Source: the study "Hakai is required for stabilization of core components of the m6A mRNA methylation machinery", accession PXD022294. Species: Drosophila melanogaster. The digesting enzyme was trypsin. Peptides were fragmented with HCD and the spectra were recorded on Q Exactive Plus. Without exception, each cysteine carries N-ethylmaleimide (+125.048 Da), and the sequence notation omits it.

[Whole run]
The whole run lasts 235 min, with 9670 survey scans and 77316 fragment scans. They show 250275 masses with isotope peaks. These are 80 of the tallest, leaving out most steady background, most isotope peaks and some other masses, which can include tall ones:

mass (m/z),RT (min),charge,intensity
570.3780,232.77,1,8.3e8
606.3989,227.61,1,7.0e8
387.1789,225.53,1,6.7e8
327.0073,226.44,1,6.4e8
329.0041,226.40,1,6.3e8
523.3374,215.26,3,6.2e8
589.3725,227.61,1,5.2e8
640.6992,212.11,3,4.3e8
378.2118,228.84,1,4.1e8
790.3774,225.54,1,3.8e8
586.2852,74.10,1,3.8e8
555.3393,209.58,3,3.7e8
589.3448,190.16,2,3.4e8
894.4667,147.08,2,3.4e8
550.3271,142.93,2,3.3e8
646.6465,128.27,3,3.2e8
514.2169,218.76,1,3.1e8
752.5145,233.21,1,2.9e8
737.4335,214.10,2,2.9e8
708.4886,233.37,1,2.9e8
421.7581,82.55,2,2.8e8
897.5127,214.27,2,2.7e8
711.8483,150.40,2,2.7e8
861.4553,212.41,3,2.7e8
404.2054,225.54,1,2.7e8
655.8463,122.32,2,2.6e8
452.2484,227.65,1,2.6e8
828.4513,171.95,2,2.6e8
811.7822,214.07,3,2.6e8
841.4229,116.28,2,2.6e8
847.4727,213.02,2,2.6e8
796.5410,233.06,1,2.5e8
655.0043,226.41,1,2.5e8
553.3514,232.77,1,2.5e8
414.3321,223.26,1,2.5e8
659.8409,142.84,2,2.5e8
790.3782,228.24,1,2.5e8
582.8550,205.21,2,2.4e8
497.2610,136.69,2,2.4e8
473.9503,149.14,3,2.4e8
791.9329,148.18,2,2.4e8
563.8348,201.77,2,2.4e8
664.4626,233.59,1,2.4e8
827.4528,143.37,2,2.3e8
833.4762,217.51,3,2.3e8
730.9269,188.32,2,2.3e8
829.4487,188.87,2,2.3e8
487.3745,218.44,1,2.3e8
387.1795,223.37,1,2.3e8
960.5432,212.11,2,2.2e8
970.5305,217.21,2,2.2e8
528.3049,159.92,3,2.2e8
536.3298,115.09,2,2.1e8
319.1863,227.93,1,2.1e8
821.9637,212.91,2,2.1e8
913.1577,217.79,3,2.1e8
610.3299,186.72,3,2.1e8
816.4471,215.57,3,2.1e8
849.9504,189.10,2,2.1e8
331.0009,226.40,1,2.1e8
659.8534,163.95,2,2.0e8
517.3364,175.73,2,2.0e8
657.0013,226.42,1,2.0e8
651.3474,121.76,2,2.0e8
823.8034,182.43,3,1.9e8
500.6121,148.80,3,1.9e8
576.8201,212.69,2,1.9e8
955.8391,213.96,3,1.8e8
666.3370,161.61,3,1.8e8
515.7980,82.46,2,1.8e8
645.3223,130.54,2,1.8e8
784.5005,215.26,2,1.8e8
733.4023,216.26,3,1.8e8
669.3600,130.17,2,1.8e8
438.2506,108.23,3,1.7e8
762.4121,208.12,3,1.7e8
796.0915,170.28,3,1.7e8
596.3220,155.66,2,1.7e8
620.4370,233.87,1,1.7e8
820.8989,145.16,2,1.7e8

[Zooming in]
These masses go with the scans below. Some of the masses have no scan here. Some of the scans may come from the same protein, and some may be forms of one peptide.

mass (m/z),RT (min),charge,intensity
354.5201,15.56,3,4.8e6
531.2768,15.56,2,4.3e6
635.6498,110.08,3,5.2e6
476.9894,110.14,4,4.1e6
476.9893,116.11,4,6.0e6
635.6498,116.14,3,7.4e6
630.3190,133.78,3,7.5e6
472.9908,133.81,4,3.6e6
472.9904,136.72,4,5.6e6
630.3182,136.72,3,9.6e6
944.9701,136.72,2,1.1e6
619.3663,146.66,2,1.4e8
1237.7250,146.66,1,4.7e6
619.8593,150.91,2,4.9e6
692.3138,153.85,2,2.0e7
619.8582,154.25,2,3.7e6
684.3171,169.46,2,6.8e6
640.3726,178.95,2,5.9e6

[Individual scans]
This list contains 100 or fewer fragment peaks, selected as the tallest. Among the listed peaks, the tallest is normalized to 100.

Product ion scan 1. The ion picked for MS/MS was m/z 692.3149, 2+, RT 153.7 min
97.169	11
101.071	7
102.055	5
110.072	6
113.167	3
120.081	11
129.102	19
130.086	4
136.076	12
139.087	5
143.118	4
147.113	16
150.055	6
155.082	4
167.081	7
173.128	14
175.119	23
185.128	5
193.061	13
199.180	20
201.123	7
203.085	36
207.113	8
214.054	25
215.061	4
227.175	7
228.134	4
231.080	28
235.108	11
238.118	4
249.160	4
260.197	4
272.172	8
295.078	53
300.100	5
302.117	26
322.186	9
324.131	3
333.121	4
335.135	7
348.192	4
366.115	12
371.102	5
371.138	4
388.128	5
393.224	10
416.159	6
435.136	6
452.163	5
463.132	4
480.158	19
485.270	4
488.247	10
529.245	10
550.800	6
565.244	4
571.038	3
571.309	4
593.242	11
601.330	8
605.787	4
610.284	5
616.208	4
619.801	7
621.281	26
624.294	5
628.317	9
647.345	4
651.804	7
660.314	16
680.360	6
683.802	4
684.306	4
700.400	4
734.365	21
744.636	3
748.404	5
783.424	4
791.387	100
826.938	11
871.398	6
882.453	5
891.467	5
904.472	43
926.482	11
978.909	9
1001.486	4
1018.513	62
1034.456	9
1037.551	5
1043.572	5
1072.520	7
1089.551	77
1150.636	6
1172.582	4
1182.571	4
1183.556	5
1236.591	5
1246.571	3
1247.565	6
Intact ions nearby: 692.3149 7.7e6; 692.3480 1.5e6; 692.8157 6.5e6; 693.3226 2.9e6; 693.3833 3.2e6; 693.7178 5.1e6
Peak annotations:
m/z 175.119: y1 +R
m/z 322.186: y2 +F
m/z 393.224: y3 +A
m/z 621.281: y4 +C
m/z 734.365: y5 +L
m/z 791.387: y6 +G
m/z 904.472: y7 +L
m/z 1018.513: y8 +N
m/z 1089.551: y9 +A
m/z 1236.591: y10 +M[+15.9949]
m/z 295.078: b2 +M[+15.9949]M[+15.9949]
m/z 366.115: b3 +A
m/z 480.158: b4 +N
m/z 593.242: b5 +L
m/z 1001.486: y8-NH3
m/z 1072.520: y9-NH3
m/z 1172.582: y10-CH4SO
m/z 610.284: y10-NH3²⁺
m/z 231.080: b2-CH4SO
m/z 302.117: b3-CH4SO
m/z 416.159: b4-CH4SO
m/z 463.132: b4-NH3
m/z 529.245: b5-CH4SO
m/z 452.163: a4
m/z 565.244: a5
m/z 660.314: p-CH4SO²⁺
m/z 683.802: p-NH3²⁺
m/z 228.134: int(NL)
m/z 300.100: int(CA)
m/z 333.121: int(M[+15.9949]AN)
m/z 120.081: imm(F)
m/z 684.306: p-NH3²⁺+i
Candidate: M[+15.9949]M[+15.9949]ANLGLCAFR
How sure: 99%
Also possible: none

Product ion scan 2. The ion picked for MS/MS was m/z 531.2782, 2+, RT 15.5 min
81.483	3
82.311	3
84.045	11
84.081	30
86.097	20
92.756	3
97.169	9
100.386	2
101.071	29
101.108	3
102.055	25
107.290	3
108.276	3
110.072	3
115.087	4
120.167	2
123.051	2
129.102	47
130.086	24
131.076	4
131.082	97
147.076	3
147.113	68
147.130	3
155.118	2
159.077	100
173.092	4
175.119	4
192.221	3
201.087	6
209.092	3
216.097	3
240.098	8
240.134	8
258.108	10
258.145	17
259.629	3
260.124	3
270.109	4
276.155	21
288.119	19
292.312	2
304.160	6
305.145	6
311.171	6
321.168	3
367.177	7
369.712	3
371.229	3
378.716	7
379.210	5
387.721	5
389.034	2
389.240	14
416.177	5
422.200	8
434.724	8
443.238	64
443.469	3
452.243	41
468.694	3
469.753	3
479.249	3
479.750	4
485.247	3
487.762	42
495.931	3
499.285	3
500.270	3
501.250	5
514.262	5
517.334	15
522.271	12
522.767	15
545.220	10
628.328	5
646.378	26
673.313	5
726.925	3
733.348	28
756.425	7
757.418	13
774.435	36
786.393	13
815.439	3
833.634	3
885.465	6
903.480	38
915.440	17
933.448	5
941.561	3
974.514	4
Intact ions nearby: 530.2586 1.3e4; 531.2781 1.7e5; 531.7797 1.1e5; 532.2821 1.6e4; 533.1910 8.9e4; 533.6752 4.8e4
Peak annotations:
m/z 147.113: y1 +K
m/z 276.155: y2 +E
m/z 389.240: y3 +I
m/z 517.334: y4 +K
m/z 646.378: y5 +E
m/z 774.435: y6 +Q
m/z 387.721: y6²⁺
m/z 903.480: y7 +E
m/z 452.243: y7²⁺
m/z 974.514: y8 +A
m/z 487.762: y8²⁺
m/z 159.077: b2 +SA
m/z 288.119: b3 +E
m/z 416.177: b4 +Q
m/z 545.220: b5 +E
m/z 673.313: b6 +K
m/z 786.393: b7 +I
m/z 915.440: b8 +E
m/z 129.102: y1-H2O
m/z 130.086: y1-NH3
m/z 258.145: y2-H2O
m/z 371.229: y3-H2O
m/z 756.425: y6-H2O
m/z 378.716: y6-H2O²⁺
m/z 379.210: y6-NH3²⁺
m/z 885.465: y7-H2O
m/z 443.238: y7-H2O²⁺
m/z 479.249: y8-NH3²⁺
m/z 270.109: b3-H2O
m/z 131.082: a2
m/z 260.124: a3
m/z 522.271: p-H2O²⁺
m/z 522.767: p-NH3²⁺
m/z 173.092: int(AE-CO)
m/z 201.087: int(AE)
m/z 240.098: int(EQ-H2O)
m/z 258.108: int(EQ)
m/z 499.285: int(QEKI)
m/z 500.270: int(EKIE)
m/z 84.045: imm(E-H2O)
m/z 84.081: imm(K-NH3)
m/z 86.097: imm(L/I)
m/z 101.071: imm(Q)
m/z 101.108: imm(K)
m/z 102.055: imm(E)
m/z 479.750: y8-NH3²⁺+i
Candidate: SAEQEKIEK
How sure: 99%
Also possible: none

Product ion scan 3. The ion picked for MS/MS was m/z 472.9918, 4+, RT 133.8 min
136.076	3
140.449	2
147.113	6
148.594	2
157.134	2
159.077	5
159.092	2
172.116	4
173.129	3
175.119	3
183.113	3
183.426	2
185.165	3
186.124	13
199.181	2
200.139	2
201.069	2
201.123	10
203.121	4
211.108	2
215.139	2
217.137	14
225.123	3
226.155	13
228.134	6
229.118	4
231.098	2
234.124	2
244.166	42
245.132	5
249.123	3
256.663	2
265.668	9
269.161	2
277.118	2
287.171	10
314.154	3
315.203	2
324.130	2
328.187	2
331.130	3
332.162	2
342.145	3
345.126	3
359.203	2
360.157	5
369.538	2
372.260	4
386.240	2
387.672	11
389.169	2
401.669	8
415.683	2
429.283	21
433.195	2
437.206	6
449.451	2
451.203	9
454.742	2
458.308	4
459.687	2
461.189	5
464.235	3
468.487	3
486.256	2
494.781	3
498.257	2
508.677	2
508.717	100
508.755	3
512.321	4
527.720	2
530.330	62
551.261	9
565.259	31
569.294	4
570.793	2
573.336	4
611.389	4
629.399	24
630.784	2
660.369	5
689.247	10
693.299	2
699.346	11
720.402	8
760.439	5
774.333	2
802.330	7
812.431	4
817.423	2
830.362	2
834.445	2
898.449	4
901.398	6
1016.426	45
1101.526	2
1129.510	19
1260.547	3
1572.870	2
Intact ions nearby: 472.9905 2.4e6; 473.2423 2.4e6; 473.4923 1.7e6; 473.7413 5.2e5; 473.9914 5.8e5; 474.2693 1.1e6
Peak annotations:
m/z 147.113: y1 +K
m/z 244.166: y2 +P
m/z 372.260: y3 +K
m/z 429.283: y4 +G
m/z 530.330: y5 +T
m/z 265.668: y5²⁺
m/z 629.399: y6 +V
m/z 315.203: y6²⁺
m/z 760.439: y7 +M
m/z 494.781: y9²⁺ +DL
m/z 324.130: b3 +DAH
m/z 461.189: b4 +H
m/z 231.098: b4²⁺
m/z 689.247: b5 +C
m/z 345.126: b5²⁺
m/z 802.330: b6 +L
m/z 401.669: b6²⁺
m/z 901.398: b7 +V
m/z 451.203: b7²⁺
m/z 1016.426: b8 +D
m/z 508.717: b8²⁺
m/z 1129.510: b9 +L
m/z 565.259: b9²⁺
m/z 1260.547: b10 +M
m/z 630.784: b10²⁺
m/z 226.155: y2-H2O
m/z 512.321: y5-H2O
m/z 256.663: y5-H2O²⁺
m/z 611.389: y6-H2O
m/z 159.077: a2
m/z 433.195: a4
m/z 774.333: a6
m/z 468.487: p-H2O⁴⁺
m/z 173.129: int(VT-CO)
m/z 183.113: int(VT-H2O)
m/z 186.124: int(GK)
m/z 201.123: int(VT)
m/z 217.137: int(LM-CO)
m/z 229.118: int(DL)
m/z 245.132: int(LM)
m/z 269.161: int(TGK-H2O)
m/z 287.171: int(TGK)
m/z 314.154: int(MVT-H2O)
m/z 328.187: int(LVD)
m/z 332.162: int(MVT)
m/z 360.157: int(DLM)
m/z 386.240: int(VTGK)
Candidate: DAHHCLVDLMVTGKPK
How sure: 99%
Also possible: none

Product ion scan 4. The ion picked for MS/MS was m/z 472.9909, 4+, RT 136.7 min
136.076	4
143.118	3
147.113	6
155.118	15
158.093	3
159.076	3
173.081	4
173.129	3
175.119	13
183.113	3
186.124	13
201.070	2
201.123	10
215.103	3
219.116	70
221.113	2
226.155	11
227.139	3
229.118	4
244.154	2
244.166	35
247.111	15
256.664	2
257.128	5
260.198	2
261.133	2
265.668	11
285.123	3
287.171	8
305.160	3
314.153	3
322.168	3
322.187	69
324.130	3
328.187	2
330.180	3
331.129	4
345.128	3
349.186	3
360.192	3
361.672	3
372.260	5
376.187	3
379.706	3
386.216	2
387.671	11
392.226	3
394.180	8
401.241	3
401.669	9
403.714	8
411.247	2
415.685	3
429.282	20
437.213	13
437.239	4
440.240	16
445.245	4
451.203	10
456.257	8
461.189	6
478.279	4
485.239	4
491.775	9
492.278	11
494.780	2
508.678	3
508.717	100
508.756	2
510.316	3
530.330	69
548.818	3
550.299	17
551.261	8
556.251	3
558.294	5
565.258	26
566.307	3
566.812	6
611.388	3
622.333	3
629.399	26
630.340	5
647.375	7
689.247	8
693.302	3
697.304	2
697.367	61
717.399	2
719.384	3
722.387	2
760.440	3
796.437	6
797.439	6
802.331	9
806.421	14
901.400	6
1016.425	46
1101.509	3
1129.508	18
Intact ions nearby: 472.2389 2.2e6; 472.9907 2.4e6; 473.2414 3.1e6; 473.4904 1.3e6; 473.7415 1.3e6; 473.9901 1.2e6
The same precursor as scan 3, but 3 min later. Shared peaks include that scan's y2, y3, y4, y5, y5²⁺, y6, y7 and y9²⁺.
Peak annotations:
m/z 147.113: y1 +K
m/z 244.166: y2 +P
m/z 372.260: y3 +K
m/z 429.282: y4 +G
m/z 530.330: y5 +T
m/z 265.668: y5²⁺
m/z 629.399: y6 +V
m/z 760.440: y7 +M
m/z 494.780: y9²⁺ +DL
m/z 324.130: b3 +DAH
m/z 461.189: b4 +H
m/z 689.247: b5 +C
m/z 345.128: b5²⁺
m/z 802.331: b6 +L
m/z 401.669: b6²⁺
m/z 901.400: b7 +V
m/z 451.203: b7²⁺
m/z 1016.425: b8 +D
m/z 508.717: b8²⁺
m/z 1129.508: b9 +L
m/z 565.258: b9²⁺
m/z 226.155: y2-H2O
m/z 227.139: y2-NH3
m/z 256.664: y5-H2O²⁺
m/z 611.388: y6-H2O
m/z 556.251: b9-H2O²⁺
m/z 159.076: a2
m/z 1101.509: a9
m/z 173.129: int(VT-CO)
m/z 183.113: int(VT-H2O)
m/z 186.124: int(GK)
m/z 201.123: int(VT)
m/z 215.103: int(VD)
m/z 229.118: int(DL)
m/z 287.171: int(TGK)
m/z 328.187: int(LVD)
m/z 445.245: int(LMVT)
Candidate: DAHHCLVDLMVTGKPK
How sure: 99%
Also possible: none

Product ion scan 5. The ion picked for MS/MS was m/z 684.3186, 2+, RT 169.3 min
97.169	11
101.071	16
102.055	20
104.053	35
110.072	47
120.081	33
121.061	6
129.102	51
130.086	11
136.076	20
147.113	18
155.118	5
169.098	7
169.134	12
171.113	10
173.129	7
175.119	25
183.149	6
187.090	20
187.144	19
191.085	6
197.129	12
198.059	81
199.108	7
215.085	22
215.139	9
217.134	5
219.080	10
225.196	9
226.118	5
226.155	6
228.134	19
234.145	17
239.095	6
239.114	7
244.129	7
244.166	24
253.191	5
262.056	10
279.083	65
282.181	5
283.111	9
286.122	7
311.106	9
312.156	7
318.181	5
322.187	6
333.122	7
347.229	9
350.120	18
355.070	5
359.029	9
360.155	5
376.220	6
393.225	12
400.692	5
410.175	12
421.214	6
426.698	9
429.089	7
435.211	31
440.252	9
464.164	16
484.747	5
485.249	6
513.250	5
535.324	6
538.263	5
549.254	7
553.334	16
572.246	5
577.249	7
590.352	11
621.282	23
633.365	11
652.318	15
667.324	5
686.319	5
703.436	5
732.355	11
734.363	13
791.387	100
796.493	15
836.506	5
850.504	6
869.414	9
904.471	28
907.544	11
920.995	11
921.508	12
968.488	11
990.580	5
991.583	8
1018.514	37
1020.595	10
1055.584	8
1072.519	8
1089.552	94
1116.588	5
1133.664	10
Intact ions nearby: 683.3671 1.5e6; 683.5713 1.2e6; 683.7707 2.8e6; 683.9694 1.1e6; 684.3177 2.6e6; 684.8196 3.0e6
Compared with scan 1, the neutral mass is about 15.99 Da lighter. Shared peaks include scan 1's y2, y3, y4, y5, y6, y7, y8 and y9. Moved by the same mass: that scan's b2 to 279.083, b3 to 350.120, b4 to 464.164, b5 to 577.249.
Peak annotations:
m/z 175.119: y1 +R
m/z 322.187: y2 +F
m/z 393.225: y3 +A
m/z 621.282: y4 +C
m/z 734.363: y5 +L
m/z 791.387: y6 +G
m/z 904.471: y7 +L
m/z 1018.514: y8 +N
m/z 1089.552: y9 +A
m/z 279.083: b2 +MM[+15.9949]
m/z 350.120: b3 +A
m/z 464.164: b4 +N
m/z 577.249: b5 +L
m/z 1072.519: y9-NH3
m/z 215.085: b2-CH4SO
m/z 286.122: b3-CH4SO
m/z 513.250: b5-CH4SO
m/z 549.254: a5
m/z 652.318: p-CH4SO²⁺
m/z 333.122: int(M[+15.9949]AN)
m/z 104.053: imm(M)
m/z 120.081: imm(F)
Candidate: MM[+15.9949]ANLGLCAFR
How sure: 70%
Also possible: M[+15.9949]MANLGLCAFR (prob. 25%)
The fragments leave the site open.

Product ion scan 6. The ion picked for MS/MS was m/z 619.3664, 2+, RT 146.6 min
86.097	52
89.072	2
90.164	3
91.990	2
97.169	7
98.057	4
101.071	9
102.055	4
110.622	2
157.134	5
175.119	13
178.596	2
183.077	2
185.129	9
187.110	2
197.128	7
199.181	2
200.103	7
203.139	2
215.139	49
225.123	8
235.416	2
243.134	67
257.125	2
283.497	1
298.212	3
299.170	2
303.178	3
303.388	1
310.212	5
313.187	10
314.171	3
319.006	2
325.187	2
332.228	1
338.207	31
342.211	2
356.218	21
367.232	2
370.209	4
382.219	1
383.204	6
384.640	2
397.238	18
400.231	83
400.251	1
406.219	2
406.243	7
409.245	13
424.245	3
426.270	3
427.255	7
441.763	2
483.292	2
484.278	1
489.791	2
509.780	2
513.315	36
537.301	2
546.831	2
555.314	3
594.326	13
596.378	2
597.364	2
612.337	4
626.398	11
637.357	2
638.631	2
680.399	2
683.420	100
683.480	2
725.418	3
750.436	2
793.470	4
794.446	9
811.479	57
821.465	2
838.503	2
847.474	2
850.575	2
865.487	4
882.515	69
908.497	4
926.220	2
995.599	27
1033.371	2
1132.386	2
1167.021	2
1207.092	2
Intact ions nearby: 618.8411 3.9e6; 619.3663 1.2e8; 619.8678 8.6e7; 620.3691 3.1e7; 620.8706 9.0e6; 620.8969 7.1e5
Peak annotations:
m/z 175.119: y1 +R
m/z 303.178: y2 +Q
m/z 400.231: y3 +P
m/z 513.315: y4 +L
m/z 626.398: y5 +L
m/z 683.420: y6 +G
m/z 342.211: y6²⁺
m/z 811.479: y7 +Q
m/z 406.243: y7²⁺
m/z 882.515: y8 +A
m/z 441.763: y8²⁺
m/z 995.599: y9 +L
m/z 243.134: b2 +EL
m/z 356.218: b3 +L
m/z 427.255: b4 +A
m/z 555.314: b5 +Q
m/z 612.337: b6 +G
m/z 725.418: b7 +L
m/z 838.503: b8 +L
m/z 382.219: y3-H2O
m/z 383.204: y3-NH3
m/z 794.446: y7-NH3
m/z 865.487: y8-NH3
m/z 489.791: y9-NH3²⁺
m/z 225.123: b2-H2O
m/z 338.207: b3-H2O
m/z 409.245: b4-H2O
m/z 537.301: b5-H2O
m/z 594.326: b6-H2O
m/z 102.055: a1
m/z 215.139: a2
m/z 157.134: int(LA-CO)
m/z 185.129: int(LA)
m/z 200.103: int(AQ)
m/z 257.125: int(AQG)
m/z 298.212: int(LLA)
m/z 299.170: int(QGL)
m/z 313.187: int(LAQ)
m/z 370.209: int(LAQG)
m/z 426.270: int(LLAQ)
m/z 86.097: imm(L/I)
m/z 101.071: imm(Q)
Candidate: ELLAQGLLPQR
How sure: 99%
Also possible: none

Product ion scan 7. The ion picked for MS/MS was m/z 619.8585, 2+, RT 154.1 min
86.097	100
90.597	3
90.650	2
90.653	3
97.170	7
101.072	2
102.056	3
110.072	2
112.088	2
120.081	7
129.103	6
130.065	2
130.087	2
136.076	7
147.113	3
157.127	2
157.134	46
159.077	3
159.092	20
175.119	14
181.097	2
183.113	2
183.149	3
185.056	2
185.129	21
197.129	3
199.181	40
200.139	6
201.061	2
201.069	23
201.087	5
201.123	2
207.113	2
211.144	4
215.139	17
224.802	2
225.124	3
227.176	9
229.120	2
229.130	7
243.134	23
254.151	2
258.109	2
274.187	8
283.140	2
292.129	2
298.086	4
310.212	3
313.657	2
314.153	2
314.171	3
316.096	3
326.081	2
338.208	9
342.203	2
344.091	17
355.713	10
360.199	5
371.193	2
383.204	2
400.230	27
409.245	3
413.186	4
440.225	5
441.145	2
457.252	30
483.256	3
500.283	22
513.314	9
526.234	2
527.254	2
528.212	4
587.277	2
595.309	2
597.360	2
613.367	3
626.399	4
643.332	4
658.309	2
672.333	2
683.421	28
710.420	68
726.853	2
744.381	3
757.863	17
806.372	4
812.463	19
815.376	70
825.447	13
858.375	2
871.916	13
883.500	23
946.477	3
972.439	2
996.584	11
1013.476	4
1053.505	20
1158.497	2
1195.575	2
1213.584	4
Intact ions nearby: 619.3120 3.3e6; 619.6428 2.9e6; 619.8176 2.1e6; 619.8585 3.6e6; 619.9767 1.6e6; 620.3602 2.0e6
Compared with scan 6, this peptide measures about 0.98 Da heavier. The peaks in common include scan 6's b2, y1, y3, y4, y5 and y6. Shifted by that mass: scan 6's y7 to 812.463, y8 to 883.500, y9 to 996.584.
Peak annotations:
m/z 175.119: y1 +R
m/z 400.230: y3 +PQ
m/z 513.314: y4 +L
m/z 626.399: y5 +L
m/z 683.421: y6 +G
m/z 812.463: y7 +Q[+0.9840]
m/z 883.500: y8 +A
m/z 996.584: y9 +L
m/z 243.134: b2 +EL
m/z 383.204: y3-NH3
m/z 225.124: b2-H2O
m/z 338.208: b3-H2O
m/z 409.245: b4-H2O
m/z 595.309: b6-H2O
m/z 102.056: a1
m/z 215.139: a2
m/z 258.109: int(AQ[+0.9840]G)
m/z 314.171: int(LAQ[+0.9840])
m/z 371.193: int(LAQ[+0.9840]G)
m/z 86.097: imm(L/I)
m/z 101.072: imm(Q)
m/z 112.088: imm(R-NH3)
Candidate: ELLAQ[+0.9840]GLLPQR
How sure: 99%
Also possible: none

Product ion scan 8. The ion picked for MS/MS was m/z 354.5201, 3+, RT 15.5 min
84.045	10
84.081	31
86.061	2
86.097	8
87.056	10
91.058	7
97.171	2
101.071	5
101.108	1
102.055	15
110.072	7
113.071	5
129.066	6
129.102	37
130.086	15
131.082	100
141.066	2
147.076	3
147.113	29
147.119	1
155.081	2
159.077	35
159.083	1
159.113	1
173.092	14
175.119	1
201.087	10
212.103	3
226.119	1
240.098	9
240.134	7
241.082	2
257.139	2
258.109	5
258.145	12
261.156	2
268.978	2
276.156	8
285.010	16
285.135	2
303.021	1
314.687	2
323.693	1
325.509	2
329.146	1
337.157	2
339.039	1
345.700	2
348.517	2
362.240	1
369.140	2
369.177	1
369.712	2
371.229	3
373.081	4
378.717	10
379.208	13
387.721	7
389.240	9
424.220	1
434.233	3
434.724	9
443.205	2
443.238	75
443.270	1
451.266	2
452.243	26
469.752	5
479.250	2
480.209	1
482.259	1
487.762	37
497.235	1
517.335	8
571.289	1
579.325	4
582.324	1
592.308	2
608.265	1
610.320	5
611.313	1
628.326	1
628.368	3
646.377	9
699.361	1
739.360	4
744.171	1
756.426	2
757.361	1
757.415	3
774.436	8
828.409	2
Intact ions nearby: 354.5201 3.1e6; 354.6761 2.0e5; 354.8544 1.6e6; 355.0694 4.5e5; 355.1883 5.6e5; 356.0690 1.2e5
Same neutral mass as scan 2, at another charge and at about the same time. Shared peaks include scan 2's y2, y3, y4, y5, y6, y6²⁺, y7²⁺ and y8²⁺.
Peak annotations:
m/z 147.113: y1 +K
m/z 276.156: y2 +E
m/z 389.240: y3 +I
m/z 517.335: y4 +K
m/z 646.377: y5 +E
m/z 323.693: y5²⁺
m/z 774.436: y6 +Q
m/z 387.721: y6²⁺
m/z 452.243: y7²⁺ +E
m/z 487.762: y8²⁺ +A
m/z 325.509: y8³⁺
m/z 159.077: b2 +SA
m/z 129.102: y1-H2O
m/z 130.086: y1-NH3
m/z 258.145: y2-H2O
m/z 371.229: y3-H2O
m/z 628.368: y5-H2O
m/z 314.687: y5-H2O²⁺
m/z 756.426: y6-H2O
m/z 757.415: y6-NH3
m/z 378.717: y6-H2O²⁺
m/z 379.208: y6-NH3²⁺
m/z 443.238: y7-H2O²⁺
m/z 479.250: y8-NH3²⁺
m/z 141.066: b2-H2O
m/z 131.082: a2
m/z 348.517: p-H2O³⁺
m/z 173.092: int(AE-CO)
m/z 201.087: int(AE)
m/z 240.098: int(EQ-H2O)
m/z 258.109: int(EQ)
m/z 329.146: int(AEQ)
m/z 84.045: imm(E-H2O)
m/z 84.081: imm(K-NH3)
m/z 86.097: imm(L/I)
m/z 101.071: imm(Q)
m/z 101.108: imm(K)
m/z 102.055: imm(E)
Candidate: SAEQEKIEK
How sure: 99%
Also possible: none

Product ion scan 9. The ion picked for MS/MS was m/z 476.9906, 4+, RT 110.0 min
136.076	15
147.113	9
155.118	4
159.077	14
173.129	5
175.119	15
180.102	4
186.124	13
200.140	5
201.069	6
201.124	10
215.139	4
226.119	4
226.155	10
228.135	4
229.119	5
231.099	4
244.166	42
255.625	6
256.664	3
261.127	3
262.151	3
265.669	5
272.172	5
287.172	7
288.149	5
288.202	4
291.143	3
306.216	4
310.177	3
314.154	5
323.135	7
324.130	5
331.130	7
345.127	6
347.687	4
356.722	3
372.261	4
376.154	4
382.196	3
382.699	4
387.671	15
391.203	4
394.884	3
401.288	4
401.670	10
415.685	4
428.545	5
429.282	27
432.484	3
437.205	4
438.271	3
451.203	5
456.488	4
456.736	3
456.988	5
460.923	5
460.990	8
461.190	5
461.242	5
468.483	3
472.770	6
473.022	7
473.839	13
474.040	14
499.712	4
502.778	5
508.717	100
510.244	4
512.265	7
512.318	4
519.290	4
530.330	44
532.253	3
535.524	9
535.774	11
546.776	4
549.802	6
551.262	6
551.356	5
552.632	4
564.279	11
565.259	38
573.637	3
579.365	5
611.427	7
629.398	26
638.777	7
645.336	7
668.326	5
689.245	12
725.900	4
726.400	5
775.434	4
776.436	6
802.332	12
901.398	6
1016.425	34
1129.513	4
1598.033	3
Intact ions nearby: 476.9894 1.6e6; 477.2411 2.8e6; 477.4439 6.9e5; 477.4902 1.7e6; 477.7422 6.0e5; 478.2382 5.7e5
Against scan 3, this peptide measures about 16.00 Da heavier. Recurring here: scan 3's b9²⁺, y1, y2, y3, y4, y5, y5²⁺ and y6. Moved by the same mass, divided by the ion's charge: that scan's b10²⁺ to 638.777, y7 to 776.436, y9²⁺ to 502.778.
Peak annotations:
m/z 147.113: y1 +K
m/z 244.166: y2 +P
m/z 372.261: y3 +K
m/z 429.282: y4 +G
m/z 530.330: y5 +T
m/z 265.669: y5²⁺
m/z 629.398: y6 +V
m/z 776.436: y7 +M[+15.9949]
m/z 502.778: y9²⁺ +DL
m/z 324.130: b3 +DAH
m/z 461.190: b4 +H
m/z 231.099: b4²⁺
m/z 689.245: b5 +C
m/z 345.127: b5²⁺
m/z 802.332: b6 +L
m/z 401.670: b6²⁺
m/z 901.398: b7 +V
m/z 451.203: b7²⁺
m/z 1016.425: b8 +D
m/z 508.717: b8²⁺
m/z 1129.513: b9 +L
m/z 565.259: b9²⁺
m/z 638.777: b10²⁺ +M[+15.9949]
m/z 226.155: y2-H2O
m/z 512.318: y5-H2O
m/z 256.664: y5-H2O²⁺
m/z 499.712: b8-H2O²⁺
m/z 159.077: a2
m/z 460.990: p-CH4SO⁴⁺
m/z 173.129: int(VT-CO)
m/z 186.124: int(GK)
m/z 201.124: int(VT)
m/z 229.119: int(DL)
m/z 261.127: int(LM[+15.9949])
m/z 287.172: int(TGK)
m/z 376.154: int(DLM[+15.9949])
m/z 461.242: int(LM[+15.9949]VT)
Candidate: DAHHCLVDLM[+15.9949]VTGKPK
How sure: 99%
Also possible: none

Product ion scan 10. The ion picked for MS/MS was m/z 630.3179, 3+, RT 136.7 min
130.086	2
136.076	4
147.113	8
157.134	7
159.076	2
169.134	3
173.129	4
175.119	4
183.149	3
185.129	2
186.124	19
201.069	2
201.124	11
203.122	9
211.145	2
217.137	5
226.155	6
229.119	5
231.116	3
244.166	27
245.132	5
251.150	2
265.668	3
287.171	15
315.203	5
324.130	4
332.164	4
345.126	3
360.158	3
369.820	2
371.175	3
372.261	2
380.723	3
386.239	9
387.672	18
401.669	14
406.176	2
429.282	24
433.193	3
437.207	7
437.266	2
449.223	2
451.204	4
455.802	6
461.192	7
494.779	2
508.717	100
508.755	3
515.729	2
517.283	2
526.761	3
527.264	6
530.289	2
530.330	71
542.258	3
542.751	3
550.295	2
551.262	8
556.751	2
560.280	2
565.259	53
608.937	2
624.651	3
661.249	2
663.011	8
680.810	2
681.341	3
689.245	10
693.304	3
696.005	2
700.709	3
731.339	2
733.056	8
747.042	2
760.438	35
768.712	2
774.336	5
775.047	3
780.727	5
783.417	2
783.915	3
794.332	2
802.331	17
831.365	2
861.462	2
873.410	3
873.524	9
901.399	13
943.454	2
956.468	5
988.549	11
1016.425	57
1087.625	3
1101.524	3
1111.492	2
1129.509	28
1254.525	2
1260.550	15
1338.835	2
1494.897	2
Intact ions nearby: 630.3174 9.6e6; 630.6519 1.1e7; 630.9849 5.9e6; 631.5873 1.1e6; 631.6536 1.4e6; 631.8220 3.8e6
The same neutral mass as scan 4, in a different charge state and at about the same time. The peaks in common include that scan's y1, y2, y3, y4, y5, y5²⁺, y7 and y9²⁺.
Peak annotations:
m/z 147.113: y1 +K
m/z 244.166: y2 +P
m/z 372.261: y3 +K
m/z 429.282: y4 +G
m/z 530.330: y5 +T
m/z 265.668: y5²⁺
m/z 315.203: y6²⁺ +V
m/z 760.438: y7 +M
m/z 380.723: y7²⁺
m/z 873.524: y8 +L
m/z 437.266: y8²⁺
m/z 988.549: y9 +D
m/z 494.779: y9²⁺
m/z 1087.625: y10 +V
m/z 783.417: y13²⁺ +HCL
m/z 324.130: b3 +DAH
m/z 461.192: b4 +H
m/z 689.245: b5 +C
m/z 345.126: b5²⁺
m/z 802.331: b6 +L
m/z 401.669: b6²⁺
m/z 901.399: b7 +V
m/z 451.204: b7²⁺
m/z 1016.425: b8 +D
m/z 508.717: b8²⁺
m/z 1129.509: b9 +L
m/z 565.259: b9²⁺
m/z 1260.550: b10 +M
m/z 130.086: y1-NH3
m/z 226.155: y2-H2O
m/z 1111.492: b9-H2O
m/z 159.076: a2
m/z 433.193: a4
m/z 661.249: a5
m/z 774.336: a6
m/z 873.410: a7
m/z 173.129: int(VT-CO)
m/z 186.124: int(GK)
m/z 201.124: int(VT)
m/z 203.122: int(MV-CO)
m/z 217.137: int(LM-CO)
m/z 229.119: int(DL)
m/z 231.116: int(MV)
m/z 245.132: int(LM)
m/z 287.171: int(TGK)
m/z 332.164: int(MVT)
m/z 360.158: int(DLM)
m/z 386.239: int(VTGK)
m/z 783.915: y13²⁺+i
Candidate: DAHHCLVDLMVTGKPK
How sure: 99%
Also possible: none

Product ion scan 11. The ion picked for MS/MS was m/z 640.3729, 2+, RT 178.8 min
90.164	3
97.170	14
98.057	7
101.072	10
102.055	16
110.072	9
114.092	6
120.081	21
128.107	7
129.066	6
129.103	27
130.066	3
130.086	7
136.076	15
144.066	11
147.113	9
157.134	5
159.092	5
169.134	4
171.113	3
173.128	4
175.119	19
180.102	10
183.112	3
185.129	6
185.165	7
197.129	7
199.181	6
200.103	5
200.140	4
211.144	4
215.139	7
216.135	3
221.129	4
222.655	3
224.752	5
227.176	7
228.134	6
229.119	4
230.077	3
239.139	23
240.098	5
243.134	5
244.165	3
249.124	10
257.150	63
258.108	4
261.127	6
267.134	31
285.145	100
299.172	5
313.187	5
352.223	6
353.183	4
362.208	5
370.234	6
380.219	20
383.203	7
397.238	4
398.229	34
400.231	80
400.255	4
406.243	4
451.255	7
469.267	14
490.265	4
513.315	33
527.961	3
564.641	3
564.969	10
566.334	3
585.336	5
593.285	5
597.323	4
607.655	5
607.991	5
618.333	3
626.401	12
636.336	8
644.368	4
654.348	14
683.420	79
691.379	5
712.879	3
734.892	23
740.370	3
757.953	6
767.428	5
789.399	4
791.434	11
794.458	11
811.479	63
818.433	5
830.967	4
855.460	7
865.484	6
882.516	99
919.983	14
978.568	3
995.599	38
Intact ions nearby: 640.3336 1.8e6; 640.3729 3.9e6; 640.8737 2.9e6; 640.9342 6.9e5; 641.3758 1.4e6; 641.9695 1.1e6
Against scan 6, the neutral mass is about 42.01 Da heavier. Recurring here: scan 6's y3, y4, y5, y6, y7, y7²⁺, y8 and y9. Shifted by that mass: that scan's b2 to 285.145, b3 to 398.229, b4 to 469.267, b5 to 597.323, b6 to 654.348.
Peak annotations:
m/z 175.119: y1 +R
m/z 400.231: y3 +PQ
m/z 513.315: y4 +L
m/z 626.401: y5 +L
m/z 683.420: y6 +G
m/z 811.479: y7 +Q
m/z 406.243: y7²⁺
m/z 882.516: y8 +A
m/z 995.599: y9 +L
m/z 285.145: b2 +[+42.0106]-EL
m/z 398.229: b3 +L
m/z 469.267: b4 +A
m/z 597.323: b5 +Q
m/z 654.348: b6 +G
m/z 767.428: b7 +L
m/z 383.203: y3-NH3
m/z 794.458: y7-NH3
m/z 865.484: y8-NH3
m/z 978.568: y9-NH3
m/z 267.134: b2-H2O
m/z 380.219: b3-H2O
m/z 451.255: b4-H2O
m/z 636.336: b6-H2O
m/z 144.066: a1
m/z 257.150: a2
m/z 370.234: a3
m/z 157.134: int(LA-CO)
m/z 171.113: int(GL)
m/z 185.129: int(LA)
m/z 199.181: int(LL-CO)
m/z 200.103: int(AQ)
m/z 211.144: int(LP)
m/z 227.176: int(LL)
m/z 299.172: int(QGL)
m/z 313.187: int(LAQ)
m/z 101.072: imm(Q)
m/z 102.055: imm(E)
Candidate: [+42.0106]-ELLAQGLLPQR
How sure: 75%
Also possible: none

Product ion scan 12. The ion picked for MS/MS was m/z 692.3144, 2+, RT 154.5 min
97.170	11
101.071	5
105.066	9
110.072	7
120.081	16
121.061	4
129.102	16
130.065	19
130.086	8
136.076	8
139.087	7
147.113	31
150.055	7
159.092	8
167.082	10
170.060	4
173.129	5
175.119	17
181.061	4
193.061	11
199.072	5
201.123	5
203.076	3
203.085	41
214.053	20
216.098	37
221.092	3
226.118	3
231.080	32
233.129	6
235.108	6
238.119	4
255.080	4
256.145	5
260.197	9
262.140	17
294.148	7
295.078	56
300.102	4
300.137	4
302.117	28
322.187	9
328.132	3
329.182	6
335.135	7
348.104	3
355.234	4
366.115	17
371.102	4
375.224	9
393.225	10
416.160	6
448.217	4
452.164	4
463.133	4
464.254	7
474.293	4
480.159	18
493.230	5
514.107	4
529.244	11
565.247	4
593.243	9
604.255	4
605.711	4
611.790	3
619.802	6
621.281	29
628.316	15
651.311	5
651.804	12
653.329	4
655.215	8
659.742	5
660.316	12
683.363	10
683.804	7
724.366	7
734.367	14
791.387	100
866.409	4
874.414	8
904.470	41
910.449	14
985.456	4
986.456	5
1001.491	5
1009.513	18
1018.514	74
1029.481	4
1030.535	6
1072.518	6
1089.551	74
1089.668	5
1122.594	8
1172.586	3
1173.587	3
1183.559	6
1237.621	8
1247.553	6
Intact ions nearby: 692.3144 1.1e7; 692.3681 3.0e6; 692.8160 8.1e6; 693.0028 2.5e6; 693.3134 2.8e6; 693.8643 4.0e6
The same precursor as scan 1. The peaks in common include scan 1's y2, y3, y4, y5, y6, y7, y8 and y9.
Peak annotations:
m/z 175.119: y1 +R
m/z 322.187: y2 +F
m/z 393.225: y3 +A
m/z 621.281: y4 +C
m/z 734.367: y5 +L
m/z 791.387: y6 +G
m/z 904.470: y7 +L
m/z 1018.514: y8 +N
m/z 1089.551: y9 +A
m/z 295.078: b2 +M[+15.9949]M[+15.9949]
m/z 366.115: b3 +A
m/z 480.159: b4 +N
m/z 593.243: b5 +L
m/z 604.255: y4-NH3
m/z 1001.491: y8-NH3
m/z 1072.518: y9-NH3
m/z 1172.586: y10-CH4SO
m/z 231.080: b2-CH4SO
m/z 302.117: b3-CH4SO
m/z 348.104: b3-H2O
m/z 416.160: b4-CH4SO
m/z 463.133: b4-NH3
m/z 529.244: b5-CH4SO
m/z 452.164: a4
m/z 565.247: a5
m/z 660.316: p-CH4SO²⁺
m/z 683.804: p-NH3²⁺
m/z 300.102: int(CA)
m/z 120.081: imm(F)
m/z 1173.587: y10-CH4SO+i
Candidate: M[+15.9949]M[+15.9949]ANLGLCAFR
How sure: 99%
Also possible: none

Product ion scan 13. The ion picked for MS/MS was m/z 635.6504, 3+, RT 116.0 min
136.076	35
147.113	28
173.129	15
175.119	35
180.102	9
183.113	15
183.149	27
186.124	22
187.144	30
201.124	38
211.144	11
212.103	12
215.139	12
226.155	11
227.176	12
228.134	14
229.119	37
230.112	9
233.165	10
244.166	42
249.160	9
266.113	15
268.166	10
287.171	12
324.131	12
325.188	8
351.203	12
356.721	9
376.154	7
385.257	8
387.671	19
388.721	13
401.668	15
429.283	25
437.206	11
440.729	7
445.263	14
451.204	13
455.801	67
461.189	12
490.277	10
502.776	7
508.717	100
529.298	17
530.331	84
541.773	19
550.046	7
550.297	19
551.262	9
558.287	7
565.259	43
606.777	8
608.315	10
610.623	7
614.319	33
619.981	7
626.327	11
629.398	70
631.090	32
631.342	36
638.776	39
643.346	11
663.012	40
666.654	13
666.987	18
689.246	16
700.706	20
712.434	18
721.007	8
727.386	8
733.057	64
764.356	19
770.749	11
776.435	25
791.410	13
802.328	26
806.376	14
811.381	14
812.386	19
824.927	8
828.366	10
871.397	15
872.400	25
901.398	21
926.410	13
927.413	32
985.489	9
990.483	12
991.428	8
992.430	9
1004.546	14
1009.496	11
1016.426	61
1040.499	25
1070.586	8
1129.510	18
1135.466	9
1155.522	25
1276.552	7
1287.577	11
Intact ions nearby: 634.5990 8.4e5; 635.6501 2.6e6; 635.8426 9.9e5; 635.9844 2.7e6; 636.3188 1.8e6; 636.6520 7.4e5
The same neutral mass as scan 9, at another charge, but 6 min later. Recurring here: scan 9's b10²⁺, y1, y2, y4, y5, y6, y7 and y9²⁺.
Peak annotations:
m/z 147.113: y1 +K
m/z 244.166: y2 +P
m/z 429.283: y4 +GK
m/z 530.331: y5 +T
m/z 629.398: y6 +V
m/z 776.435: y7 +M[+15.9949]
m/z 388.721: y7²⁺
m/z 445.263: y8²⁺ +L
m/z 1004.546: y9 +D
m/z 502.776: y9²⁺
m/z 791.410: y13²⁺
m/z 324.131: b3 +DAH
m/z 461.189: b4 +H
m/z 689.246: b5 +C
m/z 802.328: b6 +L
m/z 401.668: b6²⁺
m/z 901.398: b7 +V
m/z 451.204: b7²⁺
m/z 1016.426: b8 +D
m/z 508.717: b8²⁺
m/z 1129.510: b9 +L
m/z 565.259: b9²⁺
m/z 1276.552: b10 +M[+15.9949]
m/z 638.776: b10²⁺
m/z 226.155: y2-H2O
m/z 712.434: y7-CH4SO
m/z 356.721: y7-CH4SO²⁺
m/z 614.319: p-CH4SO³⁺
m/z 287.171: int(TGK)
m/z 376.154: int(DLM[+15.9949])
Candidate: DAHHCLVDLM[+15.9949]VTGKPK
How sure: 99%
Also possible: none

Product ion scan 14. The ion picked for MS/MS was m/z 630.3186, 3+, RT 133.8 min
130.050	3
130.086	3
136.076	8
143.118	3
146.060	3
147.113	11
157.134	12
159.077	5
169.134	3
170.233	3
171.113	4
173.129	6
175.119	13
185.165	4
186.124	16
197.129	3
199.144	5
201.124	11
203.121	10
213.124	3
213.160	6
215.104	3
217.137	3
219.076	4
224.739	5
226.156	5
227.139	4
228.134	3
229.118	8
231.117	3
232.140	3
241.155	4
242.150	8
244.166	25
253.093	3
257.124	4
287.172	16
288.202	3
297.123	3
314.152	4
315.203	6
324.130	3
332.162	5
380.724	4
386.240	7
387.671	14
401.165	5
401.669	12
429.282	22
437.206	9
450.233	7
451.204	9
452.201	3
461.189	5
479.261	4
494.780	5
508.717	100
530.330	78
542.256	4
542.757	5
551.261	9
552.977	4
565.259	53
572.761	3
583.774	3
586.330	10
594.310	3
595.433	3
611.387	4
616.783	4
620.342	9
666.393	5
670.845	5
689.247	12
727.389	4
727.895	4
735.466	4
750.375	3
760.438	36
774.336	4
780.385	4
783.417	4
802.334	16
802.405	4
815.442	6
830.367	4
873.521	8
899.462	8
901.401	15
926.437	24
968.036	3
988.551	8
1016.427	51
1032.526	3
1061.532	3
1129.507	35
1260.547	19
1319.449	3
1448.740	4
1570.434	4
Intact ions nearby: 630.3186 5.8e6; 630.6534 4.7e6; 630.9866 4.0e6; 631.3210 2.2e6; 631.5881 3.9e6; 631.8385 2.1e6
Same neutral mass as scan 4, in a different charge state, but 3 min earlier. Recurring here: scan 4's b9, b9²⁺, y1, y2, y4, y5, y7 and y9²⁺.
Peak annotations:
m/z 147.113: y1 +K
m/z 244.166: y2 +P
m/z 429.282: y4 +GK
m/z 530.330: y5 +T
m/z 315.203: y6²⁺ +V
m/z 760.438: y7 +M
m/z 380.724: y7²⁺
m/z 873.521: y8 +L
m/z 988.551: y9 +D
m/z 494.780: y9²⁺
m/z 783.417: y13²⁺
m/z 324.130: b3 +DAH
m/z 461.189: b4 +H
m/z 689.247: b5 +C
m/z 802.334: b6 +L
m/z 401.669: b6²⁺
m/z 901.401: b7 +V
m/z 451.204: b7²⁺
m/z 1016.427: b8 +D
m/z 508.717: b8²⁺
m/z 1129.507: b9 +L
m/z 565.259: b9²⁺
m/z 1260.547: b10 +M
m/z 130.086: y1-NH3
m/z 226.156: y2-H2O
m/z 227.139: y2-NH3
m/z 611.387: y6-H2O
m/z 159.077: a2
m/z 774.336: a6
m/z 173.129: int(VT-CO)
m/z 185.165: int(LV-CO)
m/z 186.124: int(GK)
m/z 201.124: int(VT)
m/z 203.121: int(MV-CO)
m/z 213.160: int(LV)
m/z 215.104: int(VD)
m/z 229.118: int(DL)
m/z 231.117: int(MV)
m/z 287.172: int(TGK)
m/z 314.152: int(MVT-H2O)
m/z 332.162: int(MVT)
m/z 386.240: int(VTGK)
Candidate: DAHHCLVDLMVTGKPK
How sure: 99%
Also possible: none

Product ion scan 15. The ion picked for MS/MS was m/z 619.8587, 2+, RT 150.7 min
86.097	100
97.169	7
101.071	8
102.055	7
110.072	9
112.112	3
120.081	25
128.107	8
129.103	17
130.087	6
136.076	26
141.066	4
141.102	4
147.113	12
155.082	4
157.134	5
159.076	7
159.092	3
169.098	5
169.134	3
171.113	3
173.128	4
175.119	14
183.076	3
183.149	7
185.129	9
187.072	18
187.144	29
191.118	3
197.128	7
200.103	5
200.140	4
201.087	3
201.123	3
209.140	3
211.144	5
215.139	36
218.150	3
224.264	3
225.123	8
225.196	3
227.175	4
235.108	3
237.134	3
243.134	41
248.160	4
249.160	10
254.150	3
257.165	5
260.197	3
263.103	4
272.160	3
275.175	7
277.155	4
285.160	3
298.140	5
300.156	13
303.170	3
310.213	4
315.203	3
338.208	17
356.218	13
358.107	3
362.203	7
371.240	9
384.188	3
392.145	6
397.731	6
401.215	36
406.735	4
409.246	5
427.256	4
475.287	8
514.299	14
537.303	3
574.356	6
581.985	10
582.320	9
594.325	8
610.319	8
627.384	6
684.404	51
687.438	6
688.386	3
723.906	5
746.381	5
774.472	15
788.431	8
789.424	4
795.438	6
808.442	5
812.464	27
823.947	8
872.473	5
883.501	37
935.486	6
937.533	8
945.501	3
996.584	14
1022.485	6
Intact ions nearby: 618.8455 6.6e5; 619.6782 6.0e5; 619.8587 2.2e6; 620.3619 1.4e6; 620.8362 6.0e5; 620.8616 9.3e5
The same precursor as scan 7, but 3 min earlier. A modification may sit on another residue here, which would move the fragments between the two sites. Recurring here: that scan's b2, y1, y7, y8 and y9.
Peak annotations:
m/z 175.119: y1 +R
m/z 401.215: y3 +PQ[+0.9840]
m/z 514.299: y4 +L
m/z 627.384: y5 +L
m/z 684.404: y6 +G
m/z 812.464: y7 +Q
m/z 406.735: y7²⁺
m/z 883.501: y8 +A
m/z 996.584: y9 +L
m/z 243.134: b2 +EL
m/z 356.218: b3 +L
m/z 427.256: b4 +A
m/z 384.188: y3-NH3
m/z 795.438: y7-NH3
m/z 225.123: b2-H2O
m/z 338.208: b3-H2O
m/z 409.246: b4-H2O
m/z 537.303: b5-H2O
m/z 594.325: b6-H2O
m/z 102.055: a1
m/z 215.139: a2
m/z 157.134: int(LA-CO)
m/z 171.113: int(GL)
m/z 183.149: int(LP-CO)
m/z 185.129: int(LA)
m/z 200.103: int(AQ)
m/z 211.144: int(LP)
m/z 227.175: int(LL)
m/z 86.097: imm(L/I)
m/z 101.071: imm(Q)
Candidate: ELLAQGLLPQ[+0.9840]R
How sure: 98%
Also possible: none

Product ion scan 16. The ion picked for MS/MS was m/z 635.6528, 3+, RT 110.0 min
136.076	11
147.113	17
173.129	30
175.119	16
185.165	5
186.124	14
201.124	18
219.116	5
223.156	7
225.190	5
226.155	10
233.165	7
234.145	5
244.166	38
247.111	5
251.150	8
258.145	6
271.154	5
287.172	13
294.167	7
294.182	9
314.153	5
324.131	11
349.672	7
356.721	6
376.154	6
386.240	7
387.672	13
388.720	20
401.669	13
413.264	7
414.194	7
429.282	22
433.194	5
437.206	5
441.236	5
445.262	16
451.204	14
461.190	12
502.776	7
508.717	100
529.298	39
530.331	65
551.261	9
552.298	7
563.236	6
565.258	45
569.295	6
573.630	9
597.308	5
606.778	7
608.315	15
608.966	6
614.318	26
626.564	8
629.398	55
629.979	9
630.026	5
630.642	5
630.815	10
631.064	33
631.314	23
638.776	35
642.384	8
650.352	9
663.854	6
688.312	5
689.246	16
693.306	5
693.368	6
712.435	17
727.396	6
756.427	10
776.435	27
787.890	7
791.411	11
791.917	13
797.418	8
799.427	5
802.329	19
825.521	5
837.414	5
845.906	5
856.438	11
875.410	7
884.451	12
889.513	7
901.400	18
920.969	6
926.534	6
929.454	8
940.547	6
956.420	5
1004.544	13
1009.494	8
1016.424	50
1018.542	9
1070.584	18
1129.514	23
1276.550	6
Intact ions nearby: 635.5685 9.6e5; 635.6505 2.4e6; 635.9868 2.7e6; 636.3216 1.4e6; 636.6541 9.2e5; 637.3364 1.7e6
Same neutral mass as scan 9, at another charge and at about the same time. Shared peaks include that scan's b10²⁺, y1, y2, y4, y5, y6, y7 and y9²⁺.
Peak annotations:
m/z 147.113: y1 +K
m/z 244.166: y2 +P
m/z 429.282: y4 +GK
m/z 530.331: y5 +T
m/z 629.398: y6 +V
m/z 776.435: y7 +M[+15.9949]
m/z 388.720: y7²⁺
m/z 889.513: y8 +L
m/z 445.262: y8²⁺
m/z 1004.544: y9 +D
m/z 502.776: y9²⁺
m/z 791.411: y13²⁺
m/z 573.630: y14³⁺ +H
m/z 597.308: y15³⁺ +A
m/z 324.131: b3 +DAH
m/z 461.190: b4 +H
m/z 689.246: b5 +C
m/z 802.329: b6 +L
m/z 401.669: b6²⁺
m/z 901.400: b7 +V
m/z 451.204: b7²⁺
m/z 1016.424: b8 +D
m/z 508.717: b8²⁺
m/z 1129.514: b9 +L
m/z 565.258: b9²⁺
m/z 1276.550: b10 +M[+15.9949]
m/z 638.776: b10²⁺
m/z 688.312: b11²⁺ +V
m/z 226.155: y2-H2O
m/z 712.435: y7-CH4SO
m/z 356.721: y7-CH4SO²⁺
m/z 825.521: y8-CH4SO
m/z 413.264: y8-CH4SO²⁺
m/z 940.547: y9-CH4SO
m/z 433.194: a4
m/z 614.318: p-CH4SO³⁺
m/z 629.979: p-NH3³⁺
m/z 173.129: int(VT-CO)
m/z 186.124: int(GK)
m/z 201.124: int(VT)
m/z 219.116: int(M[+15.9949]V-CO)
m/z 247.111: int(M[+15.9949]V)
m/z 258.145: int(VTG)
m/z 287.172: int(TGK)
m/z 376.154: int(DLM[+15.9949])
m/z 386.240: int(VTGK)
m/z 791.917: y13²⁺+i
Candidate: DAHHCLVDLM[+15.9949]VTGKPK
How sure: 99%
Also possible: none

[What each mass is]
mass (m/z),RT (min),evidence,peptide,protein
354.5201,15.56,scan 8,SAEQEKIEK,eIF3c
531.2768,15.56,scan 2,SAEQEKIEK,eIF3c
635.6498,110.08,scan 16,DAHHCLVDLM[+15.9949]VTGKPK,eIF3c
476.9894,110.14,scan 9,DAHHCLVDLM[+15.9949]VTGKPK,eIF3c
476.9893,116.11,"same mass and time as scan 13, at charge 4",DAHHCLVDLM[+15.9949]VTGKPK,eIF3c
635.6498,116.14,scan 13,DAHHCLVDLM[+15.9949]VTGKPK,eIF3c
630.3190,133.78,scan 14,DAHHCLVDLMVTGKPK,eIF3c
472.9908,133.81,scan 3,DAHHCLVDLMVTGKPK,eIF3c
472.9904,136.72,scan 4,DAHHCLVDLMVTGKPK,eIF3c
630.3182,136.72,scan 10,DAHHCLVDLMVTGKPK,eIF3c
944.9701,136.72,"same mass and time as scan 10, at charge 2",DAHHCLVDLMVTGKPK,eIF3c
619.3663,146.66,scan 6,ELLAQGLLPQR,eIF3c
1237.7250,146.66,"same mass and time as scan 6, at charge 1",ELLAQGLLPQR,eIF3c
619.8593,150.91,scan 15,ELLAQGLLPQ[+0.9840]R,eIF3c
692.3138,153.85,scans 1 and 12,M[+15.9949]M[+15.9949]ANLGLCAFR,eIF3c
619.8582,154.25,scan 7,ELLAQ[+0.9840]GLLPQR,eIF3c
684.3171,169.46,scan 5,MM[+15.9949]ANLGLCAFR (site uncertain),eIF3c
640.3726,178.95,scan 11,[+42.0106]-ELLAQGLLPQR (uncertain),"eIF3c, if the peptide is right"

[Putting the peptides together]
- Scans 1, 2, 3, 4, 5, 6, 7, 8, 9, 10, 12, 13, 14, 15 and 16: 4 peptides of Eukaryotic translation initiation factor 3 subunit C (eIF3c, A1ZAX1). These scans cover residues 578-588, 594-620 and 625-633 of its 910 residues. Scan 11 may belong here too.